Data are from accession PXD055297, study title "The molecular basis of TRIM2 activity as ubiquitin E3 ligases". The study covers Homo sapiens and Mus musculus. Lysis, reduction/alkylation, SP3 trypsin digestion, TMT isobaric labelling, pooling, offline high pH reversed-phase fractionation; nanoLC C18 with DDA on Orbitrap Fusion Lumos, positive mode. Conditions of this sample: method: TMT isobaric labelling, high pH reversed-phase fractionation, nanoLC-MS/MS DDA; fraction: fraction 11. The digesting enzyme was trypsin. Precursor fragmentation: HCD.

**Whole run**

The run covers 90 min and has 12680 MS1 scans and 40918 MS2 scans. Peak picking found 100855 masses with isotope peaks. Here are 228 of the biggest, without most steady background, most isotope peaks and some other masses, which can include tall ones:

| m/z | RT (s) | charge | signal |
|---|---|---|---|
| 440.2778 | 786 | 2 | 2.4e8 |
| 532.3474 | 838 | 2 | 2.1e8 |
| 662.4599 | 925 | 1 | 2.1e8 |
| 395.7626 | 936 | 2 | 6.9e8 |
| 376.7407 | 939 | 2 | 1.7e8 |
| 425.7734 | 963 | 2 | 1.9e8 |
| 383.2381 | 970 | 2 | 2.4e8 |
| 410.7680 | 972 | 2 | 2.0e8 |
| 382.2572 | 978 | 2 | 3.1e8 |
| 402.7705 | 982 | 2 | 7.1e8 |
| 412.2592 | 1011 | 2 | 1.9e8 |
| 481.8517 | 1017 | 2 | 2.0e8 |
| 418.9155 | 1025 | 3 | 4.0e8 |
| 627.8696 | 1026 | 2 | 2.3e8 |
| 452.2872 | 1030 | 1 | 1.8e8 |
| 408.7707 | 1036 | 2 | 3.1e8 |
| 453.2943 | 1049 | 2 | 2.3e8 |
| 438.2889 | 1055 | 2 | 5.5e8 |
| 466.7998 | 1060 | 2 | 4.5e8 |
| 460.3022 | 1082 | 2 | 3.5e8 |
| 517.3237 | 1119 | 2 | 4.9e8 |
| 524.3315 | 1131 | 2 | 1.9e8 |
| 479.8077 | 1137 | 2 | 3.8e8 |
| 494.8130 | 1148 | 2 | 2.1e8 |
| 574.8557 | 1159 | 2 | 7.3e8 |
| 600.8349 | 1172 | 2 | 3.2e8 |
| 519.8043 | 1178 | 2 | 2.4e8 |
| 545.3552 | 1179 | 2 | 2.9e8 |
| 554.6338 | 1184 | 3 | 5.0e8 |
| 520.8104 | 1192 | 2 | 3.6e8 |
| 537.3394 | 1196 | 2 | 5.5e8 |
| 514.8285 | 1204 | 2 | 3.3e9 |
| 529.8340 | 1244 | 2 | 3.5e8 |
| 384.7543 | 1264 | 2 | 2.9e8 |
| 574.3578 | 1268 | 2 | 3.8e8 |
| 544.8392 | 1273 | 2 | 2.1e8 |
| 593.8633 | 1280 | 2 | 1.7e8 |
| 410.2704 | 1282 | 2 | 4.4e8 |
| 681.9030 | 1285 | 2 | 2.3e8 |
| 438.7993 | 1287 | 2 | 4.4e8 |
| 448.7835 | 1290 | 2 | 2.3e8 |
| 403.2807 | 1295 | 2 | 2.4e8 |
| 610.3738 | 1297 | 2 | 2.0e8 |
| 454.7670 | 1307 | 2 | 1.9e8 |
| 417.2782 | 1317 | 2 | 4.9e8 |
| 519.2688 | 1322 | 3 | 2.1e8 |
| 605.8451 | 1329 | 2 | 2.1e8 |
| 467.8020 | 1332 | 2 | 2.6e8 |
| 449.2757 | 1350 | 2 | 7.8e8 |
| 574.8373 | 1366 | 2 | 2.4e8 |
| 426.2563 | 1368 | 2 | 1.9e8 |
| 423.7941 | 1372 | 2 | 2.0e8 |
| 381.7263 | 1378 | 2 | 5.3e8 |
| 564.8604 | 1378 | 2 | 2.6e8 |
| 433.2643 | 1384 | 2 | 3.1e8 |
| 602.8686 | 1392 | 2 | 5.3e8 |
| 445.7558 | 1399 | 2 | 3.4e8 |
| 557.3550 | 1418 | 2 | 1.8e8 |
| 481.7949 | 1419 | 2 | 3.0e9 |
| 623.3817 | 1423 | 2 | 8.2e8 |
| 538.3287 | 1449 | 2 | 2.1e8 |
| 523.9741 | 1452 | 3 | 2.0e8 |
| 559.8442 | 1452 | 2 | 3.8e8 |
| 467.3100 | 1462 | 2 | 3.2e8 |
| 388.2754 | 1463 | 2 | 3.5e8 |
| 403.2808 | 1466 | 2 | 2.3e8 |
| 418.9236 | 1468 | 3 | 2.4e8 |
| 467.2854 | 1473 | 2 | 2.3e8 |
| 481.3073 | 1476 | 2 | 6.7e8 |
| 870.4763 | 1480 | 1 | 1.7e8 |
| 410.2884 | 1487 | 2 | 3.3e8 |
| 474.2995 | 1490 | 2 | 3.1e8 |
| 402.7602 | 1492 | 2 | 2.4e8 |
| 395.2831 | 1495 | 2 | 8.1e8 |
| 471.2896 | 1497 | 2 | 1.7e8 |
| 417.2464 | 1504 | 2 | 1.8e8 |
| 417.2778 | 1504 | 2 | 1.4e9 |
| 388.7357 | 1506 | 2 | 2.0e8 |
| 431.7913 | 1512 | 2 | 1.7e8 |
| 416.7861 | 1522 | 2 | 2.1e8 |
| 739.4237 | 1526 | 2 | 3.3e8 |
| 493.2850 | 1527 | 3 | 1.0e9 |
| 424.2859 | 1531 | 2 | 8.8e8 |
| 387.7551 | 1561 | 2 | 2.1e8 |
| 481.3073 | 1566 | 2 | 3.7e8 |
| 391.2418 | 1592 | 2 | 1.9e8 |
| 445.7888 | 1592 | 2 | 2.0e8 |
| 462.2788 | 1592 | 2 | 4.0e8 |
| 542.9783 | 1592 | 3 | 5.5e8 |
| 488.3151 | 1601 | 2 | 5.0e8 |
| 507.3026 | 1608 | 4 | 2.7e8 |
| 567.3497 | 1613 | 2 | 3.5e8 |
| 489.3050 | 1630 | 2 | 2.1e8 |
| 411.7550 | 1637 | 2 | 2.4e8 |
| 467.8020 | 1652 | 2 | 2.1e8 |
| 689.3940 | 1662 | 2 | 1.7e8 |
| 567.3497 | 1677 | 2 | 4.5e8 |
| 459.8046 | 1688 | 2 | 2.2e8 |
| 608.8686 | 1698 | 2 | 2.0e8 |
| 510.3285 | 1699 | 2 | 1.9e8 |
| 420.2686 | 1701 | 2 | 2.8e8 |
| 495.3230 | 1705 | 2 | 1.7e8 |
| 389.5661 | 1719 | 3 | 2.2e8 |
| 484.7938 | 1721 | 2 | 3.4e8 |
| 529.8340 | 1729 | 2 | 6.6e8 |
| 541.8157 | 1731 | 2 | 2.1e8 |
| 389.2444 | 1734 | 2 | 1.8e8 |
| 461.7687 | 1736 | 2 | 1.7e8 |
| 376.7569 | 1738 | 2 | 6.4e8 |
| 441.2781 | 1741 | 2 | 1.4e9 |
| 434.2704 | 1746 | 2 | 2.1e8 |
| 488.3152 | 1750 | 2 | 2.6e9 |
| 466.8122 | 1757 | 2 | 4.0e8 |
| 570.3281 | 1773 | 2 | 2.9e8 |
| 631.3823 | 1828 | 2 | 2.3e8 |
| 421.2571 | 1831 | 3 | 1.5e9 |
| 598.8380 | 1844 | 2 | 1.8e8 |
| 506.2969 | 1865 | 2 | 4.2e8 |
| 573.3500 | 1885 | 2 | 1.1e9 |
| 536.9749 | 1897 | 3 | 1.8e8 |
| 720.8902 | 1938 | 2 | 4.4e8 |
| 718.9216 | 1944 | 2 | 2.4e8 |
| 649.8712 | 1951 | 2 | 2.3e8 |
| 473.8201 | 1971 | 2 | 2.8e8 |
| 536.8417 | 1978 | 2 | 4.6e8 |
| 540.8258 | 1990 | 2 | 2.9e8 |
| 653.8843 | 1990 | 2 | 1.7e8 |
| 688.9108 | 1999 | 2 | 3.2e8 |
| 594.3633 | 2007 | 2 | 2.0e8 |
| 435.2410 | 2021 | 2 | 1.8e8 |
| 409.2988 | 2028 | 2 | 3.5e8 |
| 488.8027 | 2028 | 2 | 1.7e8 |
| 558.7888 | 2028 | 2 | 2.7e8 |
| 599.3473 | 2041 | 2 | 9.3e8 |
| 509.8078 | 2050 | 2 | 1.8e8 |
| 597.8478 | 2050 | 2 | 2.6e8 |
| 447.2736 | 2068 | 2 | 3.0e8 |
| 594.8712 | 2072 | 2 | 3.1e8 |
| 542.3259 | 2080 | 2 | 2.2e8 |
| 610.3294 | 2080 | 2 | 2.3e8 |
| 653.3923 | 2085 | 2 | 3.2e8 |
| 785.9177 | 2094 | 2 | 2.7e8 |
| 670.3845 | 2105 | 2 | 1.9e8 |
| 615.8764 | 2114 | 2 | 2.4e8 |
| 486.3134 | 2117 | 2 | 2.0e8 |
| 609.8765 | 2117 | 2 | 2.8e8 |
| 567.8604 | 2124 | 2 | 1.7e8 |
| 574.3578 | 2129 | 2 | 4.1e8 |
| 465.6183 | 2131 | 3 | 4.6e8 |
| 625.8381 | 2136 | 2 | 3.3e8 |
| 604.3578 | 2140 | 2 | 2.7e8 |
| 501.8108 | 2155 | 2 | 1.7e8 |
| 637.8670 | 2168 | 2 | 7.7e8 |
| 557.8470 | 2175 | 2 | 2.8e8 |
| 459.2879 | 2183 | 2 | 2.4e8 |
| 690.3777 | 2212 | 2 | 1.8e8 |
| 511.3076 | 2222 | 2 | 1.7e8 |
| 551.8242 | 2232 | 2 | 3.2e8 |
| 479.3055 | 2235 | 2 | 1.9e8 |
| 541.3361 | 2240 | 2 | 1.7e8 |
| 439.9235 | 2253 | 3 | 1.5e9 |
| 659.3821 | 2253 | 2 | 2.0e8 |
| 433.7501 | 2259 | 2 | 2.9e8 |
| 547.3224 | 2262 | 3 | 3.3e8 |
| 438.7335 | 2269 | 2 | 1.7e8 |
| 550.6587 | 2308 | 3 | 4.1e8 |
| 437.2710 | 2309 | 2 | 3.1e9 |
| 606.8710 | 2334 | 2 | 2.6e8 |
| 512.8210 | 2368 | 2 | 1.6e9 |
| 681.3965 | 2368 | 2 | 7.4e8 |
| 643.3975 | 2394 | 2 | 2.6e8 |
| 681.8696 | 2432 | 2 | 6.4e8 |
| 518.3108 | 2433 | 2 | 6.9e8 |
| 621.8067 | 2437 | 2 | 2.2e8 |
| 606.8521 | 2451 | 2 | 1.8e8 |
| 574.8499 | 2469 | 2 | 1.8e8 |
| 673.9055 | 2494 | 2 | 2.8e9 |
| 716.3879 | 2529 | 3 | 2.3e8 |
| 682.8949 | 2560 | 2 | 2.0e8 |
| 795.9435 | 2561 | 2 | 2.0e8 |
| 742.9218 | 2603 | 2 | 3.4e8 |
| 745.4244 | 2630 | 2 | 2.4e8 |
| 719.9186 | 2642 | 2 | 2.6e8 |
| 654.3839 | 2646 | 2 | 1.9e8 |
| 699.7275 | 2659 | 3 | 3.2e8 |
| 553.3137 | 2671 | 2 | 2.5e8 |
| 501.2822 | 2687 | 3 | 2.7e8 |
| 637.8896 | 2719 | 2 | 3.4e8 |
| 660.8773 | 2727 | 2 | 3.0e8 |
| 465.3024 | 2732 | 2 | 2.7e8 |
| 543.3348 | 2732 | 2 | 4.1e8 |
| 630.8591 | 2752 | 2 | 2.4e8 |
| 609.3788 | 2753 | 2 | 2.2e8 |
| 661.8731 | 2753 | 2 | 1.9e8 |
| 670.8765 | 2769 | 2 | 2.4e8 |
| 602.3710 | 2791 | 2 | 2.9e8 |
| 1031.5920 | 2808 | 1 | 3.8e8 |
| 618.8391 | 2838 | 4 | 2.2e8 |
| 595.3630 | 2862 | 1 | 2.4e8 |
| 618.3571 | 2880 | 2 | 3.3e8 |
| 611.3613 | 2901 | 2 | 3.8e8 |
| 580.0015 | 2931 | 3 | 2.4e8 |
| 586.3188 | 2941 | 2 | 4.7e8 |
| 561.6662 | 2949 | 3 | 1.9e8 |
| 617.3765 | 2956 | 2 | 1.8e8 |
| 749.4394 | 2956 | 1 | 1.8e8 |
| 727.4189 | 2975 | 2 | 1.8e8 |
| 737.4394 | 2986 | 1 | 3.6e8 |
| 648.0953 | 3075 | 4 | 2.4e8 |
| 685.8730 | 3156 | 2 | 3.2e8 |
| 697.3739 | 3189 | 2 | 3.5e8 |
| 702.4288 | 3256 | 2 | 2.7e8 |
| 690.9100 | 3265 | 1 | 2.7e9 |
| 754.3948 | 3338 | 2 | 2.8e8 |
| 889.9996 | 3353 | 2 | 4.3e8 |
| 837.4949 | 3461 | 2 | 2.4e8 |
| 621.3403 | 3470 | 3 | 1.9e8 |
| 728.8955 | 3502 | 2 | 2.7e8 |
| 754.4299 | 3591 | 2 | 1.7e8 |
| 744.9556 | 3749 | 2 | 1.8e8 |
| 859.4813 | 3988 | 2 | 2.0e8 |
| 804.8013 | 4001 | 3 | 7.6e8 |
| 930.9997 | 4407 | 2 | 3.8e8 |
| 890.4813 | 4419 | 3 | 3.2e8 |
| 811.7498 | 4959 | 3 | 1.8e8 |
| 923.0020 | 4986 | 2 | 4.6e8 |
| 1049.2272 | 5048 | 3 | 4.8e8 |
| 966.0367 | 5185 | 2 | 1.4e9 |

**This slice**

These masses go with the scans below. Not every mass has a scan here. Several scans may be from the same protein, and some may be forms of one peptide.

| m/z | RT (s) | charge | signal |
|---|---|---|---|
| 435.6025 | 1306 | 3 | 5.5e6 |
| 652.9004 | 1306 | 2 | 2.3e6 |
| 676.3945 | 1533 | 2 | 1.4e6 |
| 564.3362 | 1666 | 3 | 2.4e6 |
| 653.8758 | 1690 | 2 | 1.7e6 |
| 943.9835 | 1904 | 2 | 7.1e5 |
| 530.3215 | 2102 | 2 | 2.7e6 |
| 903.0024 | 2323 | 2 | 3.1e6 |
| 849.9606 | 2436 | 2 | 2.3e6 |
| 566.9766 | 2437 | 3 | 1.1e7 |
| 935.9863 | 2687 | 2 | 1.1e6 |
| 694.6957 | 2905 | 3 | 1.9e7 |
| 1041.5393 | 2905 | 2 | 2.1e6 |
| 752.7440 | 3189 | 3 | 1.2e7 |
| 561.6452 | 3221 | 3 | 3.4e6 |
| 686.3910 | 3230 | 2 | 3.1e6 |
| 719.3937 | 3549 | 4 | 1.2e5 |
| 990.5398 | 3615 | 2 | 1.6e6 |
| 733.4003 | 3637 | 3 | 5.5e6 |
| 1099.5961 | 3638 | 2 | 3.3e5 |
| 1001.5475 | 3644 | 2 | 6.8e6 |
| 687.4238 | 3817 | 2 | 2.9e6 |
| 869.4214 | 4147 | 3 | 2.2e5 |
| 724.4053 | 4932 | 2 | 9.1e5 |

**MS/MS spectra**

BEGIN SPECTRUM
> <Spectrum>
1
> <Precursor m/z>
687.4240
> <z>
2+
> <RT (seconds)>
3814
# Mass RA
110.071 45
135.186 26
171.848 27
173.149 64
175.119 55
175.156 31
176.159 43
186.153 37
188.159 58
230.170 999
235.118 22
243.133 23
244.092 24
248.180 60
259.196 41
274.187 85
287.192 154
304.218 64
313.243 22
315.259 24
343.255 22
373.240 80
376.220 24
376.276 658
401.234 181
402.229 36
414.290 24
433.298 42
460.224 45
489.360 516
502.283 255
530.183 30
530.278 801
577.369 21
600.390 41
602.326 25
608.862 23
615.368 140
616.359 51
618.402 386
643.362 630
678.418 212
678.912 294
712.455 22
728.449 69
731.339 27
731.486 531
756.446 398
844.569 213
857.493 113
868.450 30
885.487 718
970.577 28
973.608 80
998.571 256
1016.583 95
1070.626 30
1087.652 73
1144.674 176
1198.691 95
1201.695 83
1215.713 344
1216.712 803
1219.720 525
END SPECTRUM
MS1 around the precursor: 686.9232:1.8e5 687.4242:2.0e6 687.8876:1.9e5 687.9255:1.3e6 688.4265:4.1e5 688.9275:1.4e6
Rank 1: [TMT6plex]-GNEILELK[TMT6plex] - 99%
Protein: Nucleoprotein TPR (Tpr, F6ZDS4)
Assigned peaks: 376.28 (y1); 489.36 (y2); 618.40 (y3); 731.49 (y4); 844.57 (y5); 973.61 (y6); 1087.65 (y7); 287.19 (b1); 401.23 (b2); 530.28 (b3); 643.36 (b4); 756.45 (b5); 885.49 (b6); 998.57 (b7); 600.39 (y3-H2O); 1070.63 (y7-NH3); 259.20 (a1); 373.24 (a2); 502.28 (a3); 615.37 (a4); 728.45 (a5); 857.49 (a6); 970.58 (a7); 678.42 (precursor-H2O++); 678.91 (precursor-NH3++); 243.13 (EI internal); 244.09 (NE internal); 230.17 (tag ion)

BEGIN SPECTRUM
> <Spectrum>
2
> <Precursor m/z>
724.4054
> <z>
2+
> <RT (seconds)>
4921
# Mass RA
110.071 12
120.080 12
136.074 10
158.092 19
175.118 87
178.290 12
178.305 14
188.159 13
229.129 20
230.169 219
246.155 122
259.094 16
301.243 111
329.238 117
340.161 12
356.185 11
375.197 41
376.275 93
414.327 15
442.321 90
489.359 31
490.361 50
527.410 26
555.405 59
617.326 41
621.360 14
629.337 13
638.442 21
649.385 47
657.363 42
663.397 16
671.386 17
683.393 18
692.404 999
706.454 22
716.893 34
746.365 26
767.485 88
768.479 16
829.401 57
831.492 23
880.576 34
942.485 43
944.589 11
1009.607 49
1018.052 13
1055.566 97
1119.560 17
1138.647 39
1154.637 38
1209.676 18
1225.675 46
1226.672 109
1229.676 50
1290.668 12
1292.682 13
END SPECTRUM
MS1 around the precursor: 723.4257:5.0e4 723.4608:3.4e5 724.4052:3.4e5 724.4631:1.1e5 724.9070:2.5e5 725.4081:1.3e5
Rank 1: [TMT6plex]-VLLM[Oxidation]ELEEAR - 99%
Protein: Nucleoprotein TPR (Tpr, F6ZDS4)
Assigned peaks: 175.12 (y1); 246.16 (y2); 375.20 (y3); 617.33 (y5); 746.37 (y6); 1119.56 (y9); 329.24 (b1); 442.32 (b2); 555.41 (b3); 158.09 (y1-NH3); 229.13 (y2-NH3); 829.40 (y7-CH4SO); 942.49 (y8-CH4SO); 1055.57 (y9-CH4SO); 638.44 (b4-CH4SO); 767.49 (b5-CH4SO); 1009.61 (b7-CH4SO); 1138.65 (b8-CH4SO); 301.24 (a1); 414.33 (a2); 527.41 (a3); 692.40 (precursor-CH4SO++); 230.17 (tag ion)

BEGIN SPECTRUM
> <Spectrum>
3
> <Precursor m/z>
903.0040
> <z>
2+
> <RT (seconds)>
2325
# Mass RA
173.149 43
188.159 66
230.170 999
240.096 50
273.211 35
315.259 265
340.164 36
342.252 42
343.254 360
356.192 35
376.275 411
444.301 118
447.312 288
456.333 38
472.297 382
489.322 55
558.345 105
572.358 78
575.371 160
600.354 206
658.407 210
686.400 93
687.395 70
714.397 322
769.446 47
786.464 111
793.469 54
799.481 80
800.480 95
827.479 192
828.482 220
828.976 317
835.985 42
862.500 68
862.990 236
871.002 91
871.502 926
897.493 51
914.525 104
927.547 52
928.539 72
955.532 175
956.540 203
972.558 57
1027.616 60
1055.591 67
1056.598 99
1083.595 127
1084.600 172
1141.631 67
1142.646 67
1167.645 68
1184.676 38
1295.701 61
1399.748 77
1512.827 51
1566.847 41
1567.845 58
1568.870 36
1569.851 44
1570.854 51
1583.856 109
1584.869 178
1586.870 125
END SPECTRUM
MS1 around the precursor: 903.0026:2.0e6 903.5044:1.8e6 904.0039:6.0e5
Rank 1: [TMT6plex]-LEQNLQQM[Oxidation]QAK[TMT6plex] - 99%
Protein: Nucleoprotein TPR (Tpr, F6ZDS4)
Assigned peaks: 376.28 (y1); 447.31 (y2); 575.37 (y3); 343.25 (b1); 472.30 (b2); 600.35 (b3); 714.40 (b4); 827.48 (b5); 955.53 (b6); 1083.60 (b7); 558.35 (y3-NH3); 658.41 (y4-CH4SO); 786.46 (y5-CH4SO); 914.53 (y6-CH4SO); 315.26 (a1); 444.30 (a2); 572.36 (a3); 686.40 (a4); 799.48 (a5); 927.55 (a6); 871.00 (precursor-CH4SO++); 356.19 (QNL internal); 230.17 (tag ion); 956.54 (b6 isotope)

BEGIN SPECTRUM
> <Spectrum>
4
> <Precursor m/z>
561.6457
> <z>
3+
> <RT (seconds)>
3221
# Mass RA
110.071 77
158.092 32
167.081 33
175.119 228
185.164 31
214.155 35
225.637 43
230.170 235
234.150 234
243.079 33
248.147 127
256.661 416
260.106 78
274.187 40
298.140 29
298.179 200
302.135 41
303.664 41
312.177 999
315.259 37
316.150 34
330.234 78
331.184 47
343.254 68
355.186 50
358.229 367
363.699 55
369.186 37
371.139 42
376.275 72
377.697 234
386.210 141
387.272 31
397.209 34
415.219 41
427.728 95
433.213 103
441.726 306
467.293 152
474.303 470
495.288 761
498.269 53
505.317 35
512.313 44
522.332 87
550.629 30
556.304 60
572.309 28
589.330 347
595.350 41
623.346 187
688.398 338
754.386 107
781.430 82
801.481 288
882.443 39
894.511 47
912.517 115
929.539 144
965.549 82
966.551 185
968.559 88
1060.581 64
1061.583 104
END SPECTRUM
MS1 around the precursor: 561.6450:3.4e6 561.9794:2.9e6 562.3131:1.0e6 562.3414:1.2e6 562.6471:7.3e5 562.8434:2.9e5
Rank 1: [TMT6plex]-QHQMQLVDSIVR - 99%
Protein: Nucleoprotein TPR (Tpr, F6ZDS4)
Assigned peaks: 175.12 (y1); 274.19 (y2); 387.27 (y3); 474.30 (y4); 589.33 (y5); 688.40 (y6); 801.48 (y7); 929.54 (y8); 1060.58 (y9); 358.23 (b1); 495.29 (b2); 248.15 (b2++); 623.35 (b3); 312.18 (b3++); 754.39 (b4); 377.70 (b4++); 882.44 (b5); 441.73 (b5++); 498.27 (b6++); 158.09 (y1-NH3); 572.31 (y5-NH3); 912.52 (y8-NH3); 303.66 (b3-NH3++); 369.19 (b4-NH3++); 433.21 (b5-NH3++); 330.23 (a1); 467.29 (a2); 595.35 (a3); 260.11 (QM internal); 298.14 (DSI-H2O internal); 302.14 (VDS internal); 316.15 (DSI internal); 415.22 (LVDS internal); 110.07 (H immonium); 230.17 (tag ion)

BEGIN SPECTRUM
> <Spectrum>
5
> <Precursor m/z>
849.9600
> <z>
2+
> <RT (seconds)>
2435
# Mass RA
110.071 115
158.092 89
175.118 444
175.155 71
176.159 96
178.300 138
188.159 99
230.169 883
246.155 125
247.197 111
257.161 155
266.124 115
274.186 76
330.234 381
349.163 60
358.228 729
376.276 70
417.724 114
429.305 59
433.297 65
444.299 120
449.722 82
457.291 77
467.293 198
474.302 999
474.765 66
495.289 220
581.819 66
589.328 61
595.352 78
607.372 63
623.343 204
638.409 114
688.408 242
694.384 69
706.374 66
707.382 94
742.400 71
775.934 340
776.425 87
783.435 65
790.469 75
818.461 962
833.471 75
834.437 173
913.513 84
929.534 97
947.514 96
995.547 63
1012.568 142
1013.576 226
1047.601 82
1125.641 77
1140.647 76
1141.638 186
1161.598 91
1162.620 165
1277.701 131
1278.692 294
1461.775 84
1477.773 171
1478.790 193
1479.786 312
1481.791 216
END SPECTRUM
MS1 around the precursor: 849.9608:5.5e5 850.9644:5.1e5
Relative to scan 4, the neutral mass is about 15.99 Da heavier. Recurring here: that scan's b1, b2, b3, y1, y2, y4, y5 and y8.
Rank 1: [TMT6plex]-QHQM[Oxidation]QLVDSIVR - 99%
Protein: Nucleoprotein TPR (Tpr, F6ZDS4)
Assigned peaks: 175.12 (y1); 274.19 (y2); 474.30 (y4); 589.33 (y5); 929.53 (y8); 358.23 (b1); 495.29 (b2); 623.34 (b3); 158.09 (y1-NH3); 257.16 (y2-NH3); 1012.57 (y9-CH4SO); 834.44 (b5-CH4SO); 330.23 (a1); 467.29 (a2); 595.35 (a3); 110.07 (H immonium); 230.17 (tag ion)

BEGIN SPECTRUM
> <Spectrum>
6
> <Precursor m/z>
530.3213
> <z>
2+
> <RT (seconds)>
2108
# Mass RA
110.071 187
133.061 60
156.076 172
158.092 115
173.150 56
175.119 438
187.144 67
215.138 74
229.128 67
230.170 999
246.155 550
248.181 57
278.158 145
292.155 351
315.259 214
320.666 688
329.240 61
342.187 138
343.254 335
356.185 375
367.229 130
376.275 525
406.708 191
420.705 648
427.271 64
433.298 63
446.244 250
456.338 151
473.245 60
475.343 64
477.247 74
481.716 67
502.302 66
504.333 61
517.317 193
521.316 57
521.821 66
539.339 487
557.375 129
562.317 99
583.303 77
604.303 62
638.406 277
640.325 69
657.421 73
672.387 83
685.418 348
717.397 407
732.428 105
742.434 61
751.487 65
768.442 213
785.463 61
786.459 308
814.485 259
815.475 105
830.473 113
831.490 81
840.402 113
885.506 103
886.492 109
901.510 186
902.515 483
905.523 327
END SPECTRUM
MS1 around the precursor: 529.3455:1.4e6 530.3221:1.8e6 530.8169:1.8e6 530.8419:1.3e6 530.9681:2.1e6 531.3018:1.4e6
Rank 1: unidentified

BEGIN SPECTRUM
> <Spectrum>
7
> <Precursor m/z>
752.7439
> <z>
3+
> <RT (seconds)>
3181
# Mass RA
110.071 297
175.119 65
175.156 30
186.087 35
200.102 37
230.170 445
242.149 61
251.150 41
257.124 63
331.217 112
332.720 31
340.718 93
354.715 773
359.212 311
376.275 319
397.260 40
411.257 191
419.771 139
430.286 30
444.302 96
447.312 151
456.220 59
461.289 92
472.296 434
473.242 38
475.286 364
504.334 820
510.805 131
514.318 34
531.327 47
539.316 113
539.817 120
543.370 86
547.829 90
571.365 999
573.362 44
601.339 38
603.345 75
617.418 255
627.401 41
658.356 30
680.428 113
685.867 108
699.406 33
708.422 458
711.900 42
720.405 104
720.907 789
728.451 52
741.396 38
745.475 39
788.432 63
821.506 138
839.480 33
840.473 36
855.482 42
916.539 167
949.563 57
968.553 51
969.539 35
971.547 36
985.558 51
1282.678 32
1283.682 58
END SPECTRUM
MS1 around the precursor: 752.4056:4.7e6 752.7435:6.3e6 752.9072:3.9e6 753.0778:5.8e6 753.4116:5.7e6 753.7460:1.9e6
Rank 1: unknown

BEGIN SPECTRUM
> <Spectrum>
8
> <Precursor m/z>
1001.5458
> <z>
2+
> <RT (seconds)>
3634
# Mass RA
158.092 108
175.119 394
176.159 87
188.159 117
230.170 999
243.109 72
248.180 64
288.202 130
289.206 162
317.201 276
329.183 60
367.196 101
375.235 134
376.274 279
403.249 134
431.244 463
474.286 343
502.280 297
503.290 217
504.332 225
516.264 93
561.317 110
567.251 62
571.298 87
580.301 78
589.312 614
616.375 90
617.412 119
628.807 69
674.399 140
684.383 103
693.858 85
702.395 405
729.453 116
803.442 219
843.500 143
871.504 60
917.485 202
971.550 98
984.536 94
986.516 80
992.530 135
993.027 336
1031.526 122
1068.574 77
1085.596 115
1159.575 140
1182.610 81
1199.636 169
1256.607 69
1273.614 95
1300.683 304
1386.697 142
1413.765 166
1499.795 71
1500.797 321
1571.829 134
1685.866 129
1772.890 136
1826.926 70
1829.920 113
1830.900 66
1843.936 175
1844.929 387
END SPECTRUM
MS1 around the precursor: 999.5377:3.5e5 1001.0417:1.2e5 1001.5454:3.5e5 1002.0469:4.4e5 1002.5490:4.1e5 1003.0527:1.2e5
Rank 1: [TMT6plex]-SNASLTNNQNLIQSLR - 99%
Protein: Nucleoprotein TPR (Tpr, F6ZDS4)
Assigned peaks: 175.12 (y1); 288.20 (y2); 375.24 (y3); 503.29 (y4); 616.38 (y5); 729.45 (y6); 843.50 (y7); 971.55 (y8); 1085.60 (y9); 1199.64 (y10); 1300.68 (y11); 1413.77 (y12); 1500.80 (y13); 1571.83 (y14); 1685.87 (y15); 317.20 (b1); 431.24 (b2); 502.28 (b3); 589.31 (b4); 702.40 (b5); 803.44 (b6); 917.49 (b7); 1031.53 (b8); 1159.58 (b9); 1273.61 (b10); 1386.70 (b11); 1499.80 (b12); 158.09 (y1-NH3); 1068.57 (y9-NH3); 1182.61 (y10-NH3); 571.30 (b4-H2O); 684.38 (b5-H2O); 1256.61 (b10-NH3); 289.21 (a1); 403.25 (a2); 474.29 (a3); 561.32 (a4); 674.40 (a5); 992.53 (precursor-H2O++); 993.03 (precursor-NH3++); 243.11 (NQ internal); 329.18 (LTN internal); 230.17 (tag ion)

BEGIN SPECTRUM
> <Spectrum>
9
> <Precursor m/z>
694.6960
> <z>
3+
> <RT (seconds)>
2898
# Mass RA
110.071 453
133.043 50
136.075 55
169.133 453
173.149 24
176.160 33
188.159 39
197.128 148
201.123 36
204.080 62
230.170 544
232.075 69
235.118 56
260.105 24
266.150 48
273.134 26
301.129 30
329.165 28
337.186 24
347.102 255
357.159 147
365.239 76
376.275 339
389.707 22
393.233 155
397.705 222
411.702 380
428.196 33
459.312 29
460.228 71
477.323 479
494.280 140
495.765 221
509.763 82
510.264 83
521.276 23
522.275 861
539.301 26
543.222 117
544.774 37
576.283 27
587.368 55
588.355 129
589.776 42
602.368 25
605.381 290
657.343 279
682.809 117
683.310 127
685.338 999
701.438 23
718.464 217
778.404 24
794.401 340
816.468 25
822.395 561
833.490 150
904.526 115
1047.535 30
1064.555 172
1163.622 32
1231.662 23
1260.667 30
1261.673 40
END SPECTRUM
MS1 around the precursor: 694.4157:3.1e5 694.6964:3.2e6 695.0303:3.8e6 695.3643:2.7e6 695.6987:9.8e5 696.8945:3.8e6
Rank 1: [TMT6plex]-YEYHPVC[Carbamidomethyl]ADLQTK[TMT6plex] - 99%
Protein: MICOS complex subunit Mic19 (Chchd3, Q9CRB9)
Assigned peaks: 376.28 (y1); 477.32 (y2); 605.38 (y3); 718.46 (y4); 833.49 (y5); 904.53 (y6); 1064.56 (y7); 1163.62 (y8); 1260.67 (y9); 393.23 (b1); 522.28 (b2); 685.34 (b3); 822.40 (b4); 411.70 (b4++); 460.23 (b5++); 509.76 (b6++); 589.78 (b7++); 682.81 (b9++); 459.31 (y2-H2O); 587.37 (y3-H2O); 588.36 (y3-NH3); 701.44 (y4-NH3); 816.47 (y5-NH3); 1047.54 (y7-NH3); 365.24 (a1); 494.28 (a2); 657.34 (a3); 794.40 (a4); 169.13 (PV-CO internal); 197.13 (PV internal); 204.08 (C[Carbamidomethyl]A-CO internal); 232.08 (C[Carbamidomethyl]A internal); 235.12 (HP internal); 260.11 (VC[Carbamidomethyl] internal); 273.13 (YH-CO internal); 301.13 (YH internal); 347.10 (C[Carbamidomethyl]AD internal); 357.16 (PVC[Carbamidomethyl] internal); 428.20 (PVC[Carbamidomethyl]A internal); 543.22 (PVC[Carbamidomethyl]AD internal); 110.07 (H immonium); 133.04 (C(cam) immonium); 136.08 (Y immonium); 230.17 (tag ion); 510.26 (b6++ isotope); 683.31 (b9++ isotope); 1261.67 (y9 isotope)

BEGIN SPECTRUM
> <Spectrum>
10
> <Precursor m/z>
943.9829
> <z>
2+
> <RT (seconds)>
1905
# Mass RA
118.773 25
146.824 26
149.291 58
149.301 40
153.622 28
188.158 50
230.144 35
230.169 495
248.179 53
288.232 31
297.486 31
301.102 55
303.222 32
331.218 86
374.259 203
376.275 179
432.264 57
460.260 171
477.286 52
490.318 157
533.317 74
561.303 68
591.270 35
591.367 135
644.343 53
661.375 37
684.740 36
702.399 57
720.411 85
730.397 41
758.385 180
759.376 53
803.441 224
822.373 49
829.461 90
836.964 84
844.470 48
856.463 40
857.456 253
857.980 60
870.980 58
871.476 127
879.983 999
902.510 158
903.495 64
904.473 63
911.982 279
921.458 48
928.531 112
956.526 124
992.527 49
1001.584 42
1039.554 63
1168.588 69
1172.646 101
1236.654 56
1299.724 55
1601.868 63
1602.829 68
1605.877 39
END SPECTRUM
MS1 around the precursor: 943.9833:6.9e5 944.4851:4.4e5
Rank 1: [TMT6plex]-TETM[Oxidation]NVVM[Oxidation]ETNK[TMT6plex] - 99%
Protein: Nucleoprotein TPR (Tpr, F6ZDS4)
Assigned peaks: 376.28 (y1); 490.32 (y2); 591.37 (y3); 720.41 (y4); 331.22 (b1); 460.26 (b2); 561.30 (b3); 921.46 (b6); 702.40 (y4-H2O); 803.44 (y5-CH4SO); 902.51 (y6-CH4SO); 1001.58 (y7-CH4SO); 644.34 (b4-CH4SO); 758.39 (b5-CH4SO); 857.46 (b6-CH4SO); 956.53 (b7-CH4SO); 303.22 (a1); 432.26 (a2); 533.32 (a3); 911.98 (precursor-CH4SO++); 230.17 (tag ion)

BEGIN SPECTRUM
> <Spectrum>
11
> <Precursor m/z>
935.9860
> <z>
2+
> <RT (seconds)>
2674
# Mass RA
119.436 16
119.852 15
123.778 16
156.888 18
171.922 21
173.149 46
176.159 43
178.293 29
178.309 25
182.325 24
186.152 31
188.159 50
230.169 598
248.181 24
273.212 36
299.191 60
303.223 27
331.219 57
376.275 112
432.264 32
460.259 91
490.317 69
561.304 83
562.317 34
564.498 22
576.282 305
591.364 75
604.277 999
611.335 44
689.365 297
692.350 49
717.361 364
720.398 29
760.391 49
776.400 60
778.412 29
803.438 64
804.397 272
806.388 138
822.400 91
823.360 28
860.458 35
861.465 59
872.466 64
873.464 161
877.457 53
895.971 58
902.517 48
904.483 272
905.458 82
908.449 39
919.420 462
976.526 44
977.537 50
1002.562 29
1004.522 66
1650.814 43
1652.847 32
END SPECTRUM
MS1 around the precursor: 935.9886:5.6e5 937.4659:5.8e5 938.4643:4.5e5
Compared with scan 10, this peptide measures about 15.99 Da lighter. Recurring here: that scan's b1, b2, b3, y1, y2, y3 and y4. Moved by the same mass: scan 10's b6 to 905.46.
Rank 1: [TMT6plex]-TETMNVVM[Oxidation]ETNK[TMT6plex] - 90%
Protein: Nucleoprotein TPR (Tpr, F6ZDS4)
Assigned peaks: 376.28 (y1); 490.32 (y2); 591.36 (y3); 720.40 (y4); 331.22 (b1); 460.26 (b2); 561.30 (b3); 692.35 (b4); 806.39 (b5); 905.46 (b6); 1004.52 (b7); 803.44 (y5-CH4SO); 902.52 (y6-CH4SO); 303.22 (a1); 432.26 (a2); 877.46 (a6); 976.53 (a7); 230.17 (tag ion); 977.54 (a7 isotope)

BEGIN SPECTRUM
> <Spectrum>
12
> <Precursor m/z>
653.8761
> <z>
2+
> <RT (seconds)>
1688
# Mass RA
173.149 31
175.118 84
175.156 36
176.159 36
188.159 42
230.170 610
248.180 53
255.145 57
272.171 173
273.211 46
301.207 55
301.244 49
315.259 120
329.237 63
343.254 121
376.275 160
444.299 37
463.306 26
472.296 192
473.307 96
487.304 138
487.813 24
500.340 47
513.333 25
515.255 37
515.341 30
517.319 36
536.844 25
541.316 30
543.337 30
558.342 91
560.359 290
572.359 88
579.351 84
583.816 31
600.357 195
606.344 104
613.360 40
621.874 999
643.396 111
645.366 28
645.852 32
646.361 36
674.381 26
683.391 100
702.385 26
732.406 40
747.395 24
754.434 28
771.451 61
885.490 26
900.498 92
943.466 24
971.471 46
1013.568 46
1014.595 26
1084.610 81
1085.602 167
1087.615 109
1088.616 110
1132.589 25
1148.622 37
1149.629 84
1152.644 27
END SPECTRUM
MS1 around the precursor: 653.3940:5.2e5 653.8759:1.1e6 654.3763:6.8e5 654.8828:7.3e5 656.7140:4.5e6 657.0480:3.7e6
Rank 1: [TMT6plex]-LEQM[Oxidation]PSK[TMT6plex] - 98%
Protein: Poly [ADP-ribose] polymerase (Parp1, Q921K2)
Assigned peaks: 376.28 (y1); 463.31 (y2); 560.36 (y3); 343.25 (b1); 472.30 (b2); 600.36 (b3); 747.40 (b4); 543.34 (y3-NH3); 643.40 (y4-CH4SO); 771.45 (y5-CH4SO); 900.50 (y6-CH4SO); 683.39 (b4-CH4SO); 315.26 (a1); 444.30 (a2); 572.36 (a3); 621.87 (precursor-CH4SO++); 645.37 (precursor-NH3++); 230.17 (tag ion)

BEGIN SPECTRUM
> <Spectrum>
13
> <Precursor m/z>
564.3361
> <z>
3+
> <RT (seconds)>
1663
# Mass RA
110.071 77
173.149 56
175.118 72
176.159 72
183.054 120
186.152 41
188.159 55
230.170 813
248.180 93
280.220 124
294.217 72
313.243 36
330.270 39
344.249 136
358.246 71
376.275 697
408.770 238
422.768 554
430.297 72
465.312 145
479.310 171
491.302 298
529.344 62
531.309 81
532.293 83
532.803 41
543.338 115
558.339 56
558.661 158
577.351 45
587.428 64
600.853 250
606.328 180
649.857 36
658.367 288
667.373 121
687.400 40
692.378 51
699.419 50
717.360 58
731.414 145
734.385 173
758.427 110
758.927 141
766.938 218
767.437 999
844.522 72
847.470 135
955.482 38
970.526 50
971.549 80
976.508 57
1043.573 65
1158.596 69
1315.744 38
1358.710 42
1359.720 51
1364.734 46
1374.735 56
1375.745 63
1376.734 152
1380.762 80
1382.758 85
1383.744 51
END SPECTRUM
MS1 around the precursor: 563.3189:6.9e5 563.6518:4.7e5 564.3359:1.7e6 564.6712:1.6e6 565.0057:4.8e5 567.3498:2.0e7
Rank 1: [TMT6plex]-K[TMT6plex]QELQDDK[TMT6plex] - 99%
Protein: Nucleoprotein TPR (Tpr, F6ZDS4)
Assigned peaks: 376.28 (y1); 491.30 (y2); 606.33 (y3); 734.39 (y4); 847.47 (y5); 976.51 (y6); 587.43 (b1); 294.22 (b1++); 358.25 (b2++); 844.52 (b3); 422.77 (b3++); 479.31 (b4++); 543.34 (b5++); 600.85 (b6++); 658.37 (b7++); 717.36 (y4-NH3); 649.86 (b7-NH3++); 558.66 (precursor-NH3+++); 230.17 (tag ion)

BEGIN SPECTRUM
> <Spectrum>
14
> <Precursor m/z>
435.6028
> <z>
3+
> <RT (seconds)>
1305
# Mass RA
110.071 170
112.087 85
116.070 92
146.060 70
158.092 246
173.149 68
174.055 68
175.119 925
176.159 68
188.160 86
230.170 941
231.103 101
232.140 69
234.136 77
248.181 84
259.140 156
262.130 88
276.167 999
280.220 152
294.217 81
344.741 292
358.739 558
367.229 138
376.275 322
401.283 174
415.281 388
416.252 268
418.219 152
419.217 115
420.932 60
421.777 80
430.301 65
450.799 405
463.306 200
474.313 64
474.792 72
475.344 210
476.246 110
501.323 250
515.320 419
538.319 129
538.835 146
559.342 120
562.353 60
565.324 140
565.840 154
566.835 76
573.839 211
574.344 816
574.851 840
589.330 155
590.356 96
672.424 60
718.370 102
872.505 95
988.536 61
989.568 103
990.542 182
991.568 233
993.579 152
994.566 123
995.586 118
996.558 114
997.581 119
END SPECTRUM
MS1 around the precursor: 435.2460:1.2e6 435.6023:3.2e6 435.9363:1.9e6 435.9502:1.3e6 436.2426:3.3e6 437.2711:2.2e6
Rank 1: [TMT6plex]-K[TMT6plex]EIAETR - 99%
Protein: Nucleoprotein TPR (Tpr, F6ZDS4)
Assigned peaks: 175.12 (y1); 276.17 (y2); 476.25 (y4); 589.33 (y5); 718.37 (y6); 294.22 (b1++); 358.74 (b2++); 415.28 (b3++); 450.80 (b4++); 515.32 (b5++); 565.84 (b6++); 158.09 (y1-NH3); 259.14 (y2-NH3); 112.09 (R-NH3 immonium); 230.17 (tag ion)

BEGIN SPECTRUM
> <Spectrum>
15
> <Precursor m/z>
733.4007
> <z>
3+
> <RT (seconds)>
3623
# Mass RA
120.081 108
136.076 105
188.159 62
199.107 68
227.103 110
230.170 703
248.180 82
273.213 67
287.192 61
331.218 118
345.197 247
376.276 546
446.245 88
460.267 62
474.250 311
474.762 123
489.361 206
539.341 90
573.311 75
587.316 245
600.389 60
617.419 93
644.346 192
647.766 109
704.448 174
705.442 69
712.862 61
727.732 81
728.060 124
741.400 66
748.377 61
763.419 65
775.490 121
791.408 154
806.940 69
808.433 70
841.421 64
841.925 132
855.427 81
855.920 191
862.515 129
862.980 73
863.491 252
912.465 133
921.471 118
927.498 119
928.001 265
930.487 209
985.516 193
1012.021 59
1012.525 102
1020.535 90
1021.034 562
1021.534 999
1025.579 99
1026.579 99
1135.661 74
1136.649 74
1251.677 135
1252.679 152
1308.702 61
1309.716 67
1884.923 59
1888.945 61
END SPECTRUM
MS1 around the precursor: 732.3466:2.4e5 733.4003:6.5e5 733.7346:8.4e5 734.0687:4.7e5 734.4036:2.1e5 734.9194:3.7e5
Rank 1: [TMT6plex]-DELGFRPEYSASQLK[TMT6plex] - 99%
Protein: Poly [ADP-ribose] polymerase (Parp1, Q921K2)
Assigned peaks: 376.28 (y1); 489.36 (y2); 617.42 (y3); 704.45 (y4); 775.49 (y5); 862.52 (y6); 1025.58 (y7); 1251.68 (y9); 862.98 (y13++); 927.50 (y14++); 345.20 (b1); 587.32 (b3); 644.35 (b4); 791.41 (b5); 855.43 (b13++); 600.39 (y3-NH3); 930.49 (b6-NH3); 446.25 (a2); 763.42 (a5); 727.73 (precursor-NH3+++); 120.08 (F immonium); 136.08 (Y immonium); 230.17 (tag ion); 728.06 (precursor-NH3+++ isotope); 1026.58 (y7 isotope); 1252.68 (y9 isotope)

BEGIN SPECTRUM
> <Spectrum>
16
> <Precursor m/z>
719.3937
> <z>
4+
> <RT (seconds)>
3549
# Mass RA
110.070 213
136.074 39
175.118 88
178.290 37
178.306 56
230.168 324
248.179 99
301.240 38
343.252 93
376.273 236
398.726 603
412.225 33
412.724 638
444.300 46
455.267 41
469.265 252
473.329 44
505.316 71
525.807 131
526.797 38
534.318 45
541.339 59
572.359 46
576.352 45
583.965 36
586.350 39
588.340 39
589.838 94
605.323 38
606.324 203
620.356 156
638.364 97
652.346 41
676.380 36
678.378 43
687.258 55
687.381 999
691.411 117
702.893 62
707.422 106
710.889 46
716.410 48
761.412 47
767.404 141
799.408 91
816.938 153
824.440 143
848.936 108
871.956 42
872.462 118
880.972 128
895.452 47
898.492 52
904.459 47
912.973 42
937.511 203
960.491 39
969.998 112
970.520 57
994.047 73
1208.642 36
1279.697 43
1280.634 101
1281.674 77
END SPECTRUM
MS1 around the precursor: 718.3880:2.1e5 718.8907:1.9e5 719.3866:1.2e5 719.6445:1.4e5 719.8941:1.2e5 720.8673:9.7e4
Rank 1: [TMT6plex]-TIQDHLLQVEESK[TMT6plex]DQM[Oxidation]EK[TMT6plex] - 98%
Protein: Nucleoprotein TPR (Tpr, F6ZDS4)
Assigned peaks: 376.27 (y1); 505.32 (y2); 652.35 (y3); 799.41 (y9++); 848.94 (y10++); 912.97 (y11++); 444.30 (b2); 572.36 (b3); 687.38 (b4); 824.44 (b5); 412.72 (b5++); 937.51 (b6); 469.27 (b6++); 525.81 (b7++); 589.84 (b8++); 716.41 (y4-CH4SO); 767.40 (y9-CH4SO++); 816.94 (y10-CH4SO++); 880.97 (y11-CH4SO++); 904.46 (y11-NH3++); 960.49 (y12-H2O++); 110.07 (H immonium); 230.17 (tag ion)

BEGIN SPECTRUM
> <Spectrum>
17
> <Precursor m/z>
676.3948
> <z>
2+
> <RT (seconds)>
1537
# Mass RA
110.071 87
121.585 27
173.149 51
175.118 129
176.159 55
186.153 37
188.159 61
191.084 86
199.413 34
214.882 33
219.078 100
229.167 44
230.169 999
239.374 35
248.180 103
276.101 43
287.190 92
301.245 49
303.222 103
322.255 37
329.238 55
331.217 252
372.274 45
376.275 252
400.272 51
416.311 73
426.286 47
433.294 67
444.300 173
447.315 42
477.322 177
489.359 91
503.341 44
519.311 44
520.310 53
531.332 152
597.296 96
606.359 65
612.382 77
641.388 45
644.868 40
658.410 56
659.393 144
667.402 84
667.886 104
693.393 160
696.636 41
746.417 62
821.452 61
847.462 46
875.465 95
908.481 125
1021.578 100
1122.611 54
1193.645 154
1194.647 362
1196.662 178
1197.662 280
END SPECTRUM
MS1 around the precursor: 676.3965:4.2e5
Rank 1: [TMT6plex]-TLSQSETK[TMT6plex] - 99%
Protein: Nucleoprotein TPR (Tpr, F6ZDS4)
Assigned peaks: 376.28 (y1); 477.32 (y2); 606.36 (y3); 693.39 (y4); 821.45 (y5); 908.48 (y6); 1021.58 (y7); 331.22 (b1); 444.30 (b2); 531.33 (b3); 659.39 (b4); 746.42 (b5); 875.47 (b6); 426.29 (b2-H2O); 641.39 (b4-H2O); 303.22 (a1); 416.31 (a2); 503.34 (a3); 667.89 (precursor-NH3++); 230.17 (tag ion)

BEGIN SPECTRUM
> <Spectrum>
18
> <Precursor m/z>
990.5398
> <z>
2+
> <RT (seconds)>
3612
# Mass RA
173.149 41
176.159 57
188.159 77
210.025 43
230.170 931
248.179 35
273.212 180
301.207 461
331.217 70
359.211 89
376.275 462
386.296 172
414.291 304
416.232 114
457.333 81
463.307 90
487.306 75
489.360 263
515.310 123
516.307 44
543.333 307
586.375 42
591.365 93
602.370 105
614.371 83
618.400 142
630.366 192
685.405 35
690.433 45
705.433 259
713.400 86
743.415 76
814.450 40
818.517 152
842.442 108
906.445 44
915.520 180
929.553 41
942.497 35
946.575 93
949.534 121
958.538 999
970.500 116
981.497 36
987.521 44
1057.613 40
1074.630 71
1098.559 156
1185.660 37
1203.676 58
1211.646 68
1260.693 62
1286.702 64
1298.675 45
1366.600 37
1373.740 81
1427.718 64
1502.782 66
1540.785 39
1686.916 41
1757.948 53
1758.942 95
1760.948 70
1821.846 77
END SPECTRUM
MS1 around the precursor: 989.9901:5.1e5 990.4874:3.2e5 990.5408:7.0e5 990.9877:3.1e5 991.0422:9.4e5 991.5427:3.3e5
Rank 1: [TMT6plex]-AIESM[Oxidation]EQQLSELK[TMT6plex] - 99%
Protein: Nucleoprotein TPR (Tpr, F6ZDS4)
Assigned peaks: 376.28 (y1); 489.36 (y2); 618.40 (y3); 705.43 (y4); 818.52 (y5); 946.58 (y6); 1074.63 (y7); 1203.68 (y8); 301.21 (b1); 414.29 (b2); 543.33 (b3); 630.37 (b4); 906.45 (b6); 929.55 (y6-NH3); 1057.61 (y7-NH3); 1185.66 (y8-H2O); 1373.74 (y10-CH4SO); 1502.78 (y11-CH4SO); 713.40 (b5-CH4SO); 842.44 (b6-CH4SO); 970.50 (b7-CH4SO); 1098.56 (b8-CH4SO); 1211.65 (b9-CH4SO); 1298.68 (b10-CH4SO); 1427.72 (b11-CH4SO); 273.21 (a1); 386.30 (a2); 602.37 (a4); 958.54 (precursor-CH4SO++); 230.17 (tag ion)

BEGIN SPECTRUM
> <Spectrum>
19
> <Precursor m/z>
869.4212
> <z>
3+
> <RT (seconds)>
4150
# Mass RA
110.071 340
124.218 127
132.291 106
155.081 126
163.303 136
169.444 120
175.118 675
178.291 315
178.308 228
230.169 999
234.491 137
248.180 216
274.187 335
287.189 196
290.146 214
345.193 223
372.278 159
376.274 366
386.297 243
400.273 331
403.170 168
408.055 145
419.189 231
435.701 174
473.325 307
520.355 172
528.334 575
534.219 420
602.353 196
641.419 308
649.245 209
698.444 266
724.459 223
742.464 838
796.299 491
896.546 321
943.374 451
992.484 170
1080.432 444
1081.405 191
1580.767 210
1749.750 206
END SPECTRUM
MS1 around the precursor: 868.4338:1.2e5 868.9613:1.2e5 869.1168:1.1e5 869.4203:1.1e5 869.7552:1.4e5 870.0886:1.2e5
Rank 1: [TMT6plex]-GLQLTPGIGGM[Oxidation]QQHFFDDEDR - 99%
Protein: Nucleoprotein TPR (Tpr, F6ZDS4)
Assigned peaks: 175.12 (y1); 290.15 (y2); 419.19 (y3); 534.22 (y4); 649.25 (y5); 796.30 (y6); 943.37 (y7); 1080.43 (y8); 287.19 (b1); 400.27 (b2); 528.33 (b3); 641.42 (b4); 742.46 (b5); 896.55 (b7); 1749.75 (y15-H2O); 724.46 (b5-H2O); 372.28 (a2); 155.08 (PG internal); 110.07 (H immonium); 230.17 (tag ion)

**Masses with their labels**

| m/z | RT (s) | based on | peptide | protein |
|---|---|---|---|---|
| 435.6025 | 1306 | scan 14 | [TMT6plex]-K[TMT6plex]EIAETR | Tpr |
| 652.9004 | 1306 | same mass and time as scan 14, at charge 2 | [TMT6plex]-K[TMT6plex]EIAETR | Tpr |
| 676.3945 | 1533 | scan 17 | [TMT6plex]-TLSQSETK[TMT6plex] | Tpr |
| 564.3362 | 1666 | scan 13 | [TMT6plex]-K[TMT6plex]QELQDDK[TMT6plex] | Tpr |
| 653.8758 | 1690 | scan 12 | [TMT6plex]-LEQM[Oxidation]PSK[TMT6plex] | Parp1 |
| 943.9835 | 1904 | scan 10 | [TMT6plex]-TETM[Oxidation]NVVM[Oxidation]ETNK[TMT6plex] | Tpr |
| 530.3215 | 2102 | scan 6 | no label | - |
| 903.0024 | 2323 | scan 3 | [TMT6plex]-LEQNLQQM[Oxidation]QAK[TMT6plex] | Tpr |
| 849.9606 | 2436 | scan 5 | [TMT6plex]-QHQM[Oxidation]QLVDSIVR | Tpr |
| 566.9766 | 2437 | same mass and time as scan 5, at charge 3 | [TMT6plex]-QHQM[Oxidation]QLVDSIVR | Tpr |
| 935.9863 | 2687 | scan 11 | [TMT6plex]-TETMNVVM[Oxidation]ETNK[TMT6plex] | Tpr |
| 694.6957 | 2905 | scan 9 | [TMT6plex]-YEYHPVC[Carbamidomethyl]ADLQTK[TMT6plex] | Chchd3 |
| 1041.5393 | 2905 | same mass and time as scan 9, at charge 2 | [TMT6plex]-YEYHPVC[Carbamidomethyl]ADLQTK[TMT6plex] | Chchd3 |
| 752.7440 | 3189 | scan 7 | no label | - |
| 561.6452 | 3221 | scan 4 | [TMT6plex]-QHQMQLVDSIVR | Tpr |
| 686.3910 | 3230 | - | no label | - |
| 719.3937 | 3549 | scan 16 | [TMT6plex]-TIQDHLLQVEESK[TMT6plex]DQM[Oxidation]EK[TMT6plex] | Tpr |
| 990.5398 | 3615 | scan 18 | [TMT6plex]-AIESM[Oxidation]EQQLSELK[TMT6plex] | Tpr |
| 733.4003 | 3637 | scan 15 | [TMT6plex]-DELGFRPEYSASQLK[TMT6plex] | Parp1 |
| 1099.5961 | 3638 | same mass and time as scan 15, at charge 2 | [TMT6plex]-DELGFRPEYSASQLK[TMT6plex] | Parp1 |
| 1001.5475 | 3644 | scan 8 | [TMT6plex]-SNASLTNNQNLIQSLR | Tpr |
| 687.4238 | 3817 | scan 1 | [TMT6plex]-GNEILELK[TMT6plex] | Tpr |
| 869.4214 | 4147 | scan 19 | [TMT6plex]-GLQLTPGIGGM[Oxidation]QQHFFDDEDR | Tpr |
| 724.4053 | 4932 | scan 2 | [TMT6plex]-VLLM[Oxidation]ELEEAR | Tpr |

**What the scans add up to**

- Scans 1, 2, 3, 4, 5, 8, 10, 11, 13, 14, 16, 17, 18 and 19: 12 peptides of Nucleoprotein TPR (Tpr, F6ZDS4). These scans cover residues 290-297, 397-414, 576-585, 672-683, 1089-1096, 1099-1111, 1281-1287, 1340-1351, 1360-1370, 1459-1474, 1556-1563 and 2180-2200 of its 2431 residues.
- Scans 12 and 15: 2 peptides of Poly [ADP-ribose] polymerase (Parp1, Q921K2). These scans cover residues 168-182 and 601-607 of its 1014 residues.